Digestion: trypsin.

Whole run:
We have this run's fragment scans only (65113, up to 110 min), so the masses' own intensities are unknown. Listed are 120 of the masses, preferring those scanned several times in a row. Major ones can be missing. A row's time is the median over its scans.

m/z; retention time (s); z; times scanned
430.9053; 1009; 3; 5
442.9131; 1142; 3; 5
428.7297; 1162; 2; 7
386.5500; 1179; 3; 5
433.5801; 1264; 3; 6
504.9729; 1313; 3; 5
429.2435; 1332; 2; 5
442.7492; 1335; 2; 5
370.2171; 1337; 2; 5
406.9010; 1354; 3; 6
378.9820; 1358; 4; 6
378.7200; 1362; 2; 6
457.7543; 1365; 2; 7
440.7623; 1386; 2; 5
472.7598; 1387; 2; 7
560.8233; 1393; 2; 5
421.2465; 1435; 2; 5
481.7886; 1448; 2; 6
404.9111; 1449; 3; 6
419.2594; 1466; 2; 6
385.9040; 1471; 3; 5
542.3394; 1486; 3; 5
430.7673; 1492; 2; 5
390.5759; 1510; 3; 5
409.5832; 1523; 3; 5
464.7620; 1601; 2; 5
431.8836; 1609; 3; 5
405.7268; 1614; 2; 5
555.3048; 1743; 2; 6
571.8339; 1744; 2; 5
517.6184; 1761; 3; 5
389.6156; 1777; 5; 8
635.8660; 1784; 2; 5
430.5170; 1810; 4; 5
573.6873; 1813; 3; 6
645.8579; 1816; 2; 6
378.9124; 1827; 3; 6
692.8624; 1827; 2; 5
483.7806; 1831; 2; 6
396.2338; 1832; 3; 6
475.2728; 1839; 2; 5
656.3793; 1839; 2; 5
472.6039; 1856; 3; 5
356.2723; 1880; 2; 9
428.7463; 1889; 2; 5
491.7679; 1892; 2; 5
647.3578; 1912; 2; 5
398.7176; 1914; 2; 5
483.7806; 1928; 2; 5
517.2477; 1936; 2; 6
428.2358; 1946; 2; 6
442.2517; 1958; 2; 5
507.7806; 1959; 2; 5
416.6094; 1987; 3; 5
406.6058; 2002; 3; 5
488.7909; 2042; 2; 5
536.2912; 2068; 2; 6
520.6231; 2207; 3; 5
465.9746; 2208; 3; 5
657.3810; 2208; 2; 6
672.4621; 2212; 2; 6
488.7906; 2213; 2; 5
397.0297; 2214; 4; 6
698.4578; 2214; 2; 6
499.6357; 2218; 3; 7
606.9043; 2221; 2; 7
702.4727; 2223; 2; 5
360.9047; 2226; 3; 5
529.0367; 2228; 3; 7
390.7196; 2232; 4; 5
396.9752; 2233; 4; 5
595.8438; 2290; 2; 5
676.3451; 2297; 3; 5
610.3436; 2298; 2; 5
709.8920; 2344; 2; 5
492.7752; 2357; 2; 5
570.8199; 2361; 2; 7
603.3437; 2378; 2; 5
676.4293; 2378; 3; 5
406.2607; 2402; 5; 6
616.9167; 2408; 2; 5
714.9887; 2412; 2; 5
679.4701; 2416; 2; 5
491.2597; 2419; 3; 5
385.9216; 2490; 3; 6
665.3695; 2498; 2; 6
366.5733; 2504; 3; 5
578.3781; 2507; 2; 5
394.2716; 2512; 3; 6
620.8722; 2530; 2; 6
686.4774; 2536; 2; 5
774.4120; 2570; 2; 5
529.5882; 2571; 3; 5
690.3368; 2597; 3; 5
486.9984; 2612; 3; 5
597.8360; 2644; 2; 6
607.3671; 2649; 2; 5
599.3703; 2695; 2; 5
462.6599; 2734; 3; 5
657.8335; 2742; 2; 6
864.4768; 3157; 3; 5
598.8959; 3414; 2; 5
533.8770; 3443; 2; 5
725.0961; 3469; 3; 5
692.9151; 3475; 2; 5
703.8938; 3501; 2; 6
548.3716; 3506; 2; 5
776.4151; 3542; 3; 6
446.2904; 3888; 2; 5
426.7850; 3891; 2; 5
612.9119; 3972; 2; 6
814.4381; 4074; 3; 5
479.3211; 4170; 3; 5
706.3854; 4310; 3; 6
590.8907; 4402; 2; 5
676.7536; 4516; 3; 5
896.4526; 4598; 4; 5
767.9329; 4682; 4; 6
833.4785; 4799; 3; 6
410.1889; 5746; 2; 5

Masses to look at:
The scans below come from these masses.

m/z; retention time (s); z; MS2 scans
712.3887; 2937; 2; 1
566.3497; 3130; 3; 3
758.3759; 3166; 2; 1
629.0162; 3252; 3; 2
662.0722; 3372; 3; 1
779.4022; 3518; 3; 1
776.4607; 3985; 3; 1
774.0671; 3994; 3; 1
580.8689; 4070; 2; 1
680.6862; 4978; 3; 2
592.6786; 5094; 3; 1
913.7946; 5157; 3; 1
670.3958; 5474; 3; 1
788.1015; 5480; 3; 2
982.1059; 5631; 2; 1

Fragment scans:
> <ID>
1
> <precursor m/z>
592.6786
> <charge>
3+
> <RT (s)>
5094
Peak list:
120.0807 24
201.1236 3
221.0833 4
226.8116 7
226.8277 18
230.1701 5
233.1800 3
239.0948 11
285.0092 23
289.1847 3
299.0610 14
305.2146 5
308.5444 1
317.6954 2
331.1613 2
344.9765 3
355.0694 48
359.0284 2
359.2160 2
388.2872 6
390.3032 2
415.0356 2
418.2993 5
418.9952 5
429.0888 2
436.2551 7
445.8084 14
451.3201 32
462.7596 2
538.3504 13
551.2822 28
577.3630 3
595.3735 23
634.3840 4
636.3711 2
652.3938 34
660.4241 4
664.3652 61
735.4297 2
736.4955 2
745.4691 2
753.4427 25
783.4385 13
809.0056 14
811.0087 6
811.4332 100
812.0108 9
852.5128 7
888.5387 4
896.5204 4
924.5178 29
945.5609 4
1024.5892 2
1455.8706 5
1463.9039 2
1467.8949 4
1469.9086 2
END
Peptide: [TMTpro]-MDLFIVTGGSK[TMTpro], probability 0.99
Matched peaks:
mz,ion
120.0807,F immonium
201.1236,internal VT
289.1847,y3-H2O 2+
305.2146,intact tag
317.6954,y4-H2O 2+
436.2551,b1
451.3201,y1
538.3504,y2
551.2822,b2
577.3630,y3-H2O
595.3735,y3
634.3840,y4-H2O
636.3711,a3
652.3938,y4
664.3652,b3
735.4297,y5-H2O
753.4427,y5
783.4385,a4
811.4332,b4
852.5128,y6
896.5204,a5
924.5178,b5

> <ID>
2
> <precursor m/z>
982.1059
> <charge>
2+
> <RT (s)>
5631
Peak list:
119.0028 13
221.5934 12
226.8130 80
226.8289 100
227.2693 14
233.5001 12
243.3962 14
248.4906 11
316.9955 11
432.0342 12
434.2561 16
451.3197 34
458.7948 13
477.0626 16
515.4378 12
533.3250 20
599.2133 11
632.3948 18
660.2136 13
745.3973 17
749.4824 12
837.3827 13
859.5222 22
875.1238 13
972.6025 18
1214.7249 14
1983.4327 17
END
Peptide: [TMTpro]-EVVINLIENAIK[TMTpro], probability 0.99
Matched peaks:
mz,ion
434.2561,b1
451.3197,y1
533.3250,b2
632.3948,b3
749.4824,y4
859.5222,b5
972.6025,b6
1214.7249,b8

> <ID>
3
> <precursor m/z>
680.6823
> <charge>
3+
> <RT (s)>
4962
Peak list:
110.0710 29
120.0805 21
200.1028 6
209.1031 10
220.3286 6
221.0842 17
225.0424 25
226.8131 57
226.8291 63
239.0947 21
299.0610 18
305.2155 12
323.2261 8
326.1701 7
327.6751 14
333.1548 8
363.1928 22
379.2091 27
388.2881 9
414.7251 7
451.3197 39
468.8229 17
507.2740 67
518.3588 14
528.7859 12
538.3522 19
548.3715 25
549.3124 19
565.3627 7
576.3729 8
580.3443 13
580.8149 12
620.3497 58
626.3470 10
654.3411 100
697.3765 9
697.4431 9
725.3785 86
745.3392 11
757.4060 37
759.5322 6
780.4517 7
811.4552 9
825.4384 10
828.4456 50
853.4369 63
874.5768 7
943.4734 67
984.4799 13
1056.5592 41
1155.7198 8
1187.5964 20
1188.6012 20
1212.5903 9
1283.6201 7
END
Peptide: [TMTpro]-SDFAQMLDAHANFLR, probability 0.99
Matched peaks:
mz,ion
110.0710,H immonium
120.0805,F immonium
200.1028,internal AQ
209.1031,internal AH
305.2155,intact tag
333.1548,internal ANF
379.2091,y6 2+
414.7251,y7 2+
507.2740,b2
528.7859,y9 2+
549.3124,y4
620.3497,y5
626.3470,a3
654.3411,b3
725.3785,b4
757.4060,y6
825.4384,a5
828.4456,y7
853.4369,b5
943.4734,y8
984.4799,b6
1056.5592,y9
1187.5964,y10
1188.6012,y10 13C
1212.5903,b8
1283.6201,b9

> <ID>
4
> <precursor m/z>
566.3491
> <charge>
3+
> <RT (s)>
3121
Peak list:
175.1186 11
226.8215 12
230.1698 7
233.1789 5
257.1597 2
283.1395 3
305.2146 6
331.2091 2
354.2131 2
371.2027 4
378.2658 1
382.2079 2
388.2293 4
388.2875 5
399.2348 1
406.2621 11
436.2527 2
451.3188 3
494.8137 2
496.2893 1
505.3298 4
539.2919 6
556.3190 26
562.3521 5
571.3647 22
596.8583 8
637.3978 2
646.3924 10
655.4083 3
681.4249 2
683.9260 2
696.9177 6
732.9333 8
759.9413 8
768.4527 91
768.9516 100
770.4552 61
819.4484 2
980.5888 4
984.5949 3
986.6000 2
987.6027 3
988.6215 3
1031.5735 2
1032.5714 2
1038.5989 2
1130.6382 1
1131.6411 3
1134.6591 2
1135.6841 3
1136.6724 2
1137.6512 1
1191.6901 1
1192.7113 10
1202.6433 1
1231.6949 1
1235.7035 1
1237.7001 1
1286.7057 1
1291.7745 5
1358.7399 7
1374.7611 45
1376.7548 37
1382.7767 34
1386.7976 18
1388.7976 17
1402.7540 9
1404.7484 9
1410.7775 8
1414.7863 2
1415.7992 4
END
Peptide: [TMTpro]-TVGFK[TMTpro]PAGGVR, probability 0.99
Matched peaks:
mz,ion
175.1186,y1
257.1597,y2-NH3
283.1395,internal PAGG
305.2146,intact tag
331.2091,y3
371.2027,y4-NH3
378.2658,a1
382.2079,internal PAGGV
388.2293,y4
406.2621,b1
494.8137,y7 2+
505.3298,b2
539.2919,y6-NH3
556.3190,y6
562.3521,b3
571.3647,b5 2+
596.8583,y9 2+
637.3978,internal GFK[TMTpro]
646.3924,y10 2+
655.4083,b7 2+
683.9260,b8 2+
988.6215,y7
1135.6841,y8
1192.7113,y9
1291.7745,y10

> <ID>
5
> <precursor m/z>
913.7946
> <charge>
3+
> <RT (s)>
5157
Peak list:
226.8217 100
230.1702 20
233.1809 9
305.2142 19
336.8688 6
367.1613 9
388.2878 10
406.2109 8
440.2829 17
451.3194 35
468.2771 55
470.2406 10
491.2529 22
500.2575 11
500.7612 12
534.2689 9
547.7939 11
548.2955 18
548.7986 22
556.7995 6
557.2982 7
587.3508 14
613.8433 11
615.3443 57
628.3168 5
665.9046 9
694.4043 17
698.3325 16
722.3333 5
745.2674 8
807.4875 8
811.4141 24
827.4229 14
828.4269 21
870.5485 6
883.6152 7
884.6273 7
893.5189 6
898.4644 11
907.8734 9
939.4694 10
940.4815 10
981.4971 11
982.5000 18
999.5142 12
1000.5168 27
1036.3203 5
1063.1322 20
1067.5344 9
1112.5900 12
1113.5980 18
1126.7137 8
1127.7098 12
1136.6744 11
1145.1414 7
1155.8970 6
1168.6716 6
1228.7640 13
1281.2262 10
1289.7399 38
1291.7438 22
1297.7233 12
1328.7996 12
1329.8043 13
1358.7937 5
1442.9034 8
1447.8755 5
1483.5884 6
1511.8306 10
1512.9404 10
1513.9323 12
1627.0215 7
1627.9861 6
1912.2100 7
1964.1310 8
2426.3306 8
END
Peptide: [TMTpro]-DYDLQQMVLEYDDINEK[TMTpro], probability 0.70; or [TMTpro]-DYDLQQMVLEYDDLNEK[TMTpro], probability 0.15
Matched peaks, taking the likeliest candidate:
mz,ion
305.2142,intact tag
451.3194,y1
694.4043,y3
698.3325,b3
807.4875,y4
811.4141,b4
939.4694,b5
1067.5344,b6

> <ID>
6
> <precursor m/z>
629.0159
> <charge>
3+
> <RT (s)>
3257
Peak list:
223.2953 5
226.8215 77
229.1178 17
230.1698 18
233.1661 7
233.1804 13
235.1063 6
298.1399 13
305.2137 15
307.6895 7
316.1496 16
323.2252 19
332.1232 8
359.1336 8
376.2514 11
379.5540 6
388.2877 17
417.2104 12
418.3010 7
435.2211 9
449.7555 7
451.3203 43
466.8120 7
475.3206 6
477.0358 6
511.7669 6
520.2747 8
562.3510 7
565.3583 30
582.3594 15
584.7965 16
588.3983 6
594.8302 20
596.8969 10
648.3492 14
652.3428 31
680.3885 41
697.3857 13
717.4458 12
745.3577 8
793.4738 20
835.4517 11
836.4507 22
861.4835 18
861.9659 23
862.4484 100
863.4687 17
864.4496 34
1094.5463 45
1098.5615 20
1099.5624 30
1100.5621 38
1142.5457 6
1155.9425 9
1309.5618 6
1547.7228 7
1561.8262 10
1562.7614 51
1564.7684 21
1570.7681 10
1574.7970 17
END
Peptide: [TMTpro]-AVLEERADDMK[TMTpro], probability 0.99
Matched peaks:
mz,ion
305.2137,intact tag
376.2514,b1
451.3203,y1
475.3206,b2
511.7669,y6-NH3 2+
520.2747,y6 2+
582.3594,y2
584.7965,y7 2+
588.3983,b3
594.8302,b8 2+
652.3428,b9 2+
697.3857,y3
717.4458,b4

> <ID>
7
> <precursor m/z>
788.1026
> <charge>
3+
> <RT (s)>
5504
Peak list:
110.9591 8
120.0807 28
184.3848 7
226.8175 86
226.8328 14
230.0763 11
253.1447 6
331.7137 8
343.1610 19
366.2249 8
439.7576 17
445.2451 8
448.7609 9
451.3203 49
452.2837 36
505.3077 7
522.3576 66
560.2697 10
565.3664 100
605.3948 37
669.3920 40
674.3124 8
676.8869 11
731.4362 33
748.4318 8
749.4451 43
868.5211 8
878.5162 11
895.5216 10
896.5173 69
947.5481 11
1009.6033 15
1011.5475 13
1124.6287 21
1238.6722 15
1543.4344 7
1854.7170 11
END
Peptide: [TMTpro]-FLPSFIDNIDNLM[Oxidation]AK[TMTpro], probability 0.99
Matched peaks:
mz,ion
120.0807,F immonium
230.0763,internal DN
343.1610,internal IDN
445.2451,internal LPSF
448.7609,y5 2+
451.3203,y1
452.2837,b1
522.3576,y2
560.2697,internal PSFID
565.3664,b2
605.3948,y3-CH4SO
669.3920,y3
674.3124,internal PSFIDN
731.4362,b4-H2O
749.4451,b4
868.5211,a5
878.5162,b5-H2O
896.5173,b5
947.5481,y6-CH4SO
1009.6033,b6
1011.5475,y6
1124.6287,b7
1238.6722,b8

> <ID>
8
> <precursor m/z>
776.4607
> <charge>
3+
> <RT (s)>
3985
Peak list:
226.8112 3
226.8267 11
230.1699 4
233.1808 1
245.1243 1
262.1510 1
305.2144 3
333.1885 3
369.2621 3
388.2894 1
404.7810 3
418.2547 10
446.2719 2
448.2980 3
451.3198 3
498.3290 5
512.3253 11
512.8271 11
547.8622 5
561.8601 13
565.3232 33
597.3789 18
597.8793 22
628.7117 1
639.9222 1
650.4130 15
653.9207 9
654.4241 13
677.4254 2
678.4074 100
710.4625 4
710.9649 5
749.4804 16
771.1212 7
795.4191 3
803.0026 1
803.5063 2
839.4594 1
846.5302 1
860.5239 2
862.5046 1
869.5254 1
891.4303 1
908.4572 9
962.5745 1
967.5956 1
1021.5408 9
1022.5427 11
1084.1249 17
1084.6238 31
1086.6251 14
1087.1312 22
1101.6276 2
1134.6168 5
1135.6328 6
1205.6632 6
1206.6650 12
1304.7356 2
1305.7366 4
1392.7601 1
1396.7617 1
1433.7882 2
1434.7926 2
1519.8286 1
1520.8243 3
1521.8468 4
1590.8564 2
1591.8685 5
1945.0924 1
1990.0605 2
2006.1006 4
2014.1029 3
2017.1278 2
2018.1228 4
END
Peptide: [TMTpro]-K[TMTpro]ASQVAILNANYIASR, probability 0.99
Matched peaks:
mz,ion
245.1243,y2-NH3
262.1510,y2
305.2144,intact tag
333.1885,y3
369.2621,b1 2+
404.7810,b2 2+
446.2719,y4
448.2980,b3 2+
512.3253,b4 2+
512.8271,b4 2+ 13C
561.8601,b5 2+
597.3789,b6 2+
597.8793,b6 2+ 13C
653.9207,b7 2+
654.4241,b7 2+ 13C
710.4625,b8 2+
710.9649,b8 2+ 13C
803.0026,b10 2+
803.5063,b10 2+ 13C
891.4303,y8-NH3
908.4572,y8
1021.5408,y9
1022.5427,y9 13C
1134.6168,y10
1205.6632,y11
1304.7356,y12
1519.8286,y14
1590.8564,y15

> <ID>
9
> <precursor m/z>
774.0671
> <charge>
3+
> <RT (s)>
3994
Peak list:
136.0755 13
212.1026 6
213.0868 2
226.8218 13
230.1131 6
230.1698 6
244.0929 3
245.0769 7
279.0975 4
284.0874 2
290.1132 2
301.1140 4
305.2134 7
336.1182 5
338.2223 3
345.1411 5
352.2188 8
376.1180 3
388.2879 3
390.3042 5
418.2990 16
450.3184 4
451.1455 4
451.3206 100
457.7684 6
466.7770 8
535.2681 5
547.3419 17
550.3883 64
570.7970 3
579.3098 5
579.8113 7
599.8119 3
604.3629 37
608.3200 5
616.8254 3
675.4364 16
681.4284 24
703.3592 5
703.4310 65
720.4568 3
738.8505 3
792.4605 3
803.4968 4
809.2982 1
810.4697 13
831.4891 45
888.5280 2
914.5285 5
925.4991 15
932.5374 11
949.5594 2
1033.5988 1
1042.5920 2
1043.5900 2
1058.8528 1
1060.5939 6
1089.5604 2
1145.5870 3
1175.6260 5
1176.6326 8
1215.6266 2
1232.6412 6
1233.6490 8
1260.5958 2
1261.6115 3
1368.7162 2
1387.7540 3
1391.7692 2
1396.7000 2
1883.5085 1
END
Peptide: [TMTpro]-LEGVQTQDGYDEMVK[TMTpro], probability 0.99
Matched peaks:
mz,ion
136.0755,Y immonium
212.1026,internal QT-H2O
230.1131,internal QT
244.0929,internal QD
245.0769,internal DE
279.0975,internal YD
301.1140,internal QDG
305.2134,intact tag
336.1182,internal DGY
345.1411,internal TQD
376.1180,internal DEM
390.3042,a1
418.2990,b1
451.1455,internal DGYD
451.3206,y1
547.3419,b2
550.3883,y2
604.3629,b3
675.4364,a4
681.4284,y3
703.4310,b4
792.4605,y4-H2O
803.4968,a5
810.4697,y4
831.4891,b5
914.5285,b6-H2O
925.4991,y5
932.5374,b6
1042.5920,b7-H2O
1043.5900,b7-H2O 13C
1060.5939,b7
1145.5870,y7
1175.6260,b8
1215.6266,b9-NH3
1232.6412,b9
1233.6490,b9 13C

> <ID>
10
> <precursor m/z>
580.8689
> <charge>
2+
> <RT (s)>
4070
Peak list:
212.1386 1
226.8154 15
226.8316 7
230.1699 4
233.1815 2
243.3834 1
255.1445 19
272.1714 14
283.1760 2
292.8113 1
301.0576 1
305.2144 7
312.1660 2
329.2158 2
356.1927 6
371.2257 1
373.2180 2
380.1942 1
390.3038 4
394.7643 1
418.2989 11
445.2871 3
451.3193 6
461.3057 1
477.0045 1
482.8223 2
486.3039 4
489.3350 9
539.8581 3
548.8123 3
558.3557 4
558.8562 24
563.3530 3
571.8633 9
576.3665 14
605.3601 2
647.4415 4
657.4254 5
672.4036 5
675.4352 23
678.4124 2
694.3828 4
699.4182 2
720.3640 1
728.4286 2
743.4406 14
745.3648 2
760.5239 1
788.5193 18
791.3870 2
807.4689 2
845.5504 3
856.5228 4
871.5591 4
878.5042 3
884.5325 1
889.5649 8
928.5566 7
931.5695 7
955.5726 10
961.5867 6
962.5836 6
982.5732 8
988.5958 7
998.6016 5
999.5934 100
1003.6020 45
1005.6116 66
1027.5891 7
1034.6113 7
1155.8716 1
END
Peptide: [TMTpro]-LASVLTPR, probability 0.85; or [TMTpro]-LASVITPR, probability 0.05; or [TMTpro]-IASVITPR, probability 0.05
Matched peaks, taking the likeliest candidate:
mz,ion
255.1445,y2-NH3
272.1714,y2
305.2144,intact tag
356.1927,y3-NH3
371.2257,internal ASVL
373.2180,y3
390.3038,a1
418.2989,b1
486.3039,y4
489.3350,b2
558.3557,b3-H2O
571.8633,parent-H2O 2+
576.3665,b3
647.4415,a4
657.4254,b4-H2O
672.4036,y6
675.4352,b4
743.4406,y7
760.5239,a5
788.5193,b5
871.5591,b6-H2O
889.5649,b6

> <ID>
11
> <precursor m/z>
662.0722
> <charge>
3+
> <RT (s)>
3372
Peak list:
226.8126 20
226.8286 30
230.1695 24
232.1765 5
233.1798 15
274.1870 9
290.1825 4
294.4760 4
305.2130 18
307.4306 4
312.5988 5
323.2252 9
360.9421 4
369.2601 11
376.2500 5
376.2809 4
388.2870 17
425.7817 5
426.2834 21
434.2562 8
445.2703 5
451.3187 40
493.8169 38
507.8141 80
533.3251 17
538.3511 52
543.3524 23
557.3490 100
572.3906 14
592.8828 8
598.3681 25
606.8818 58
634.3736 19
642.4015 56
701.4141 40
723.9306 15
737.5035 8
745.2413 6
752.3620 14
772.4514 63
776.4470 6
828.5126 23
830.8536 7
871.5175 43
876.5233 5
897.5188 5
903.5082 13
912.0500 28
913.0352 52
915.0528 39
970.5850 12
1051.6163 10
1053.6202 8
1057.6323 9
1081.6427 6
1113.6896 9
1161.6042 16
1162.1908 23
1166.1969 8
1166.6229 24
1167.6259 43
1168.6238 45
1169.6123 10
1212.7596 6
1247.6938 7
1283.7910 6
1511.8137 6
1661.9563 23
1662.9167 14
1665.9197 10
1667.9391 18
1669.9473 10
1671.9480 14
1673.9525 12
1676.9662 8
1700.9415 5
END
Peptide: [TMTpro]-K[TMTpro]NYVVAYSK[TMTpro], probability 0.99
Matched peaks:
mz,ion
305.2130,intact tag
369.2601,b1 2+
426.2834,b2 2+
451.3187,y1
507.8141,b3 2+
538.3511,y2
557.3490,b4 2+
598.3681,b5-NH3 2+
606.8818,b5 2+
642.4015,b6 2+
701.4141,y3
723.9306,b7 2+
772.4514,y4
871.5175,y5
970.5850,y6
1113.6896,b4
1212.7596,b5
1247.6938,y8
1283.7910,b6

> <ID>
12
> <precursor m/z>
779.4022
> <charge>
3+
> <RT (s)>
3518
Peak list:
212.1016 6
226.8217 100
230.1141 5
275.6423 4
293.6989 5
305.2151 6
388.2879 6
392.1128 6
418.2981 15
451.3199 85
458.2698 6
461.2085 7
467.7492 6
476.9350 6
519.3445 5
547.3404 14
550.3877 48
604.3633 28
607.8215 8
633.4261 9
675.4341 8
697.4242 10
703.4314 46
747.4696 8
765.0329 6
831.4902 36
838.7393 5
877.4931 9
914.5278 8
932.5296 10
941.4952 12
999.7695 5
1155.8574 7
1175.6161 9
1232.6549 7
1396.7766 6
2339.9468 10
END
Relative to scan 9, the neutral mass is about 16.01 Da heavier. Shared peaks include that scan's b3, b4, b5, b6, b8, b9, y1 and y2. Moved by the same mass: scan 9's y3 to 697.4242, y5 to 941.4952.
Peptide: [TMTpro]-LEGVQTQDGYDEM[Oxidation]VK[TMTpro], probability 0.99
Matched peaks:
mz,ion
212.1016,internal QT-H2O
230.1141,internal QT
305.2151,intact tag
392.1128,internal DEM[Oxidation]
418.2981,b1
451.3199,y1
519.3445,a2
547.3404,b2
550.3877,y2
604.3633,b3
633.4261,y3-CH4SO
675.4341,a4
697.4242,y3
703.4314,b4
831.4902,b5
877.4931,y5-CH4SO
914.5278,b6-H2O
932.5296,b6
941.4952,y5
1175.6161,b8
1232.6549,b9

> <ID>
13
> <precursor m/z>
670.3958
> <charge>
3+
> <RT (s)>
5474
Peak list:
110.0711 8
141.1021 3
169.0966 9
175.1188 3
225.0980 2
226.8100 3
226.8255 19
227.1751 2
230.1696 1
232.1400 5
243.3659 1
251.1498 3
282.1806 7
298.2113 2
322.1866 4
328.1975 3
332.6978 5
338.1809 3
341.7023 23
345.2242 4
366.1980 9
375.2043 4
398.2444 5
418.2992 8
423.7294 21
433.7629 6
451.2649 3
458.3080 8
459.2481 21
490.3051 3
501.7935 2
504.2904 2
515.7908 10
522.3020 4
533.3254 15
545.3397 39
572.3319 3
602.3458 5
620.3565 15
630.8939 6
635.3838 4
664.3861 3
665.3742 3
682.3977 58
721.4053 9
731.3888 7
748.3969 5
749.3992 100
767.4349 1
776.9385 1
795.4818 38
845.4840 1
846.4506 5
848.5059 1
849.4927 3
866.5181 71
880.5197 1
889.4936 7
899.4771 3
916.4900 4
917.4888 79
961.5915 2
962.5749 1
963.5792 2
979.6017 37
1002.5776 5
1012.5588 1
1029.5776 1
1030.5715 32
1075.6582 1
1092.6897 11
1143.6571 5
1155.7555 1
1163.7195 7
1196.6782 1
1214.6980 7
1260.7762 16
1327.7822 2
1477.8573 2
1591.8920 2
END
Peptide: [TMTpro]-LDSEPALIALHSLLGR, probability 0.99
Matched peaks:
mz,ion
110.0711,H immonium
141.1021,internal PA-CO
169.0966,internal PA
175.1188,y1
225.0980,internal HS
227.1751,internal LI
232.1400,y2
251.1498,internal LH
282.1806,internal PAL
298.2113,internal ALI
322.1866,internal ALH
328.1975,y3-NH3
332.6978,y6-H2O 2+
338.1809,internal LHS
341.7023,y6 2+
345.2242,y3
398.2444,y7 2+
418.2992,b1
433.7629,y8 2+
451.2649,internal LHSL
458.3080,y4
490.3051,y9 2+
533.3254,b2
545.3397,y5
602.3458,b3-H2O
620.3565,b3
630.8939,y12 2+
664.3861,parent-H2O 3+
665.3742,y6-NH3
682.3977,y6
721.4053,a4
731.3888,b4-H2O
749.3992,b4
767.4349,b12-H2O 2+
795.4818,y7
846.4506,b5
848.5059,y8-H2O
849.4927,y8-NH3
866.5181,y8
880.5197,b14-H2O 2+
889.4936,a6
899.4771,b6-H2O
917.4888,b6
961.5915,y9-H2O
962.5749,y9-NH3
979.6017,y9
1002.5776,a7
1012.5588,b7-H2O
1030.5715,b7
1075.6582,y10-NH3
1092.6897,y10
1143.6571,b8
1163.7195,y11
1196.6782,b9-H2O
1214.6980,b9
1260.7762,y12
1327.7822,b10
1591.8920,y15

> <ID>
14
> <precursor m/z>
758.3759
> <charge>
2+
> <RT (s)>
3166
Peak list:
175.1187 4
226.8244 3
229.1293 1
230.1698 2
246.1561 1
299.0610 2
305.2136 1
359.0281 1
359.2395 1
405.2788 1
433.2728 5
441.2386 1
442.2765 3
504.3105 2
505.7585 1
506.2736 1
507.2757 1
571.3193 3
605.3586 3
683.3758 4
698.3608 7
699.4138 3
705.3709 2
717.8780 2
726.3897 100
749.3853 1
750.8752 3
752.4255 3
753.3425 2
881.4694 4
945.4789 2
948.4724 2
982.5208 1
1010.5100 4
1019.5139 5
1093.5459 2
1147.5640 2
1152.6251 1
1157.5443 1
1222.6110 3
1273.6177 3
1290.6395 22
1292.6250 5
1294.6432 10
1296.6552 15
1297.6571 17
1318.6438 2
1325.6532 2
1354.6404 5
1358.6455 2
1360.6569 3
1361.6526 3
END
Peptide: [TMTpro]-SDMDM[Oxidation]IVAGTR, probability 0.85
Matched peaks:
mz,ion
175.1187,y1
305.2136,intact tag
507.2757,b2
699.4138,y7-CH4SO
749.3853,parent-H2O 2+
753.3425,b4
945.4789,y9-CH4SO
Likely interfering peptide: [TMTpro]-QATFEEM[Oxidation]IAR [z=2] - y2 246.1561, y3 359.2395, b2 504.3105, y4 506.2736, b3 605.3586, b4 752.4255, b5 881.4694, b6 1010.5100, b7 1157.5443

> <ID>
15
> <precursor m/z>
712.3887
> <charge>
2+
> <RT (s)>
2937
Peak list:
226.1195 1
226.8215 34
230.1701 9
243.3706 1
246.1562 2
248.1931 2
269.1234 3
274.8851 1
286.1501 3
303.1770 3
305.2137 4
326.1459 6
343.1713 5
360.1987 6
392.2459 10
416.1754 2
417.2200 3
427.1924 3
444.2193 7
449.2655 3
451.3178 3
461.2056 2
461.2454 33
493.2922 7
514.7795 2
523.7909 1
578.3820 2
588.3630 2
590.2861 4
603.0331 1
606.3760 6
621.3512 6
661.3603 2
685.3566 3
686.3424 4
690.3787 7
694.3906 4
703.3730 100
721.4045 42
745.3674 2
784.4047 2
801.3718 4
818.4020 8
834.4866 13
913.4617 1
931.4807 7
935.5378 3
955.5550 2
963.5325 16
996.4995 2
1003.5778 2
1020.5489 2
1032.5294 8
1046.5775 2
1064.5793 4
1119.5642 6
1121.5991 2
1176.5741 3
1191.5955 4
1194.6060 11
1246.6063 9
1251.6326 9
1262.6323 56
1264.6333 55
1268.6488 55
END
Peptide: [TMTpro]-STLDLETGQR, probability 0.99
Matched peaks:
mz,ion
286.1501,y2-NH3
303.1770,y2
305.2137,intact tag
343.1713,y3-NH3
360.1987,y3
392.2459,b1
416.1754,internal ETGQ
444.2193,y4-NH3
461.2454,y4
493.2922,b2
578.3820,a3
588.3630,b3-H2O
590.2861,y5
606.3760,b3
685.3566,y6-H2O
686.3424,y6-NH3
703.3730,y6
721.4045,b4
801.3718,y7-NH3
818.4020,y7
834.4866,b5
931.4807,y8
935.5378,a6
963.5325,b6
1032.5294,y9
1064.5793,b7
1121.5991,b8

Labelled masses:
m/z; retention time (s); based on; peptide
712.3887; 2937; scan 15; [TMTpro]-STLDLETGQR
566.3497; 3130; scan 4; [TMTpro]-TVGFK[TMTpro]PAGGVR
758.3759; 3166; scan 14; [TMTpro]-SDMDM[Oxidation]IVAGTR
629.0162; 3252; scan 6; [TMTpro]-AVLEERADDMK[TMTpro]
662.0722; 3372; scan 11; [TMTpro]-K[TMTpro]NYVVAYSK[TMTpro]
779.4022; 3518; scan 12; [TMTpro]-LEGVQTQDGYDEM[Oxidation]VK[TMTpro]
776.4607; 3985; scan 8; [TMTpro]-K[TMTpro]ASQVAILNANYIASR
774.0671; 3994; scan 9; [TMTpro]-LEGVQTQDGYDEMVK[TMTpro]
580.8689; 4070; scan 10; [TMTpro]-LASVLTPR
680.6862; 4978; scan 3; [TMTpro]-SDFAQMLDAHANFLR
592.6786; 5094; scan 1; [TMTpro]-MDLFIVTGGSK[TMTpro]
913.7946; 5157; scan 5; [TMTpro]-DYDLQQMVLEYDDINEK[TMTpro] (I or L uncertain)
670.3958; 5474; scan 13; [TMTpro]-LDSEPALIALHSLLGR
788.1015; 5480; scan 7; [TMTpro]-FLPSFIDNIDNLM[Oxidation]AK[TMTpro]
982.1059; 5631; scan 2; [TMTpro]-EVVINLIENAIK[TMTpro]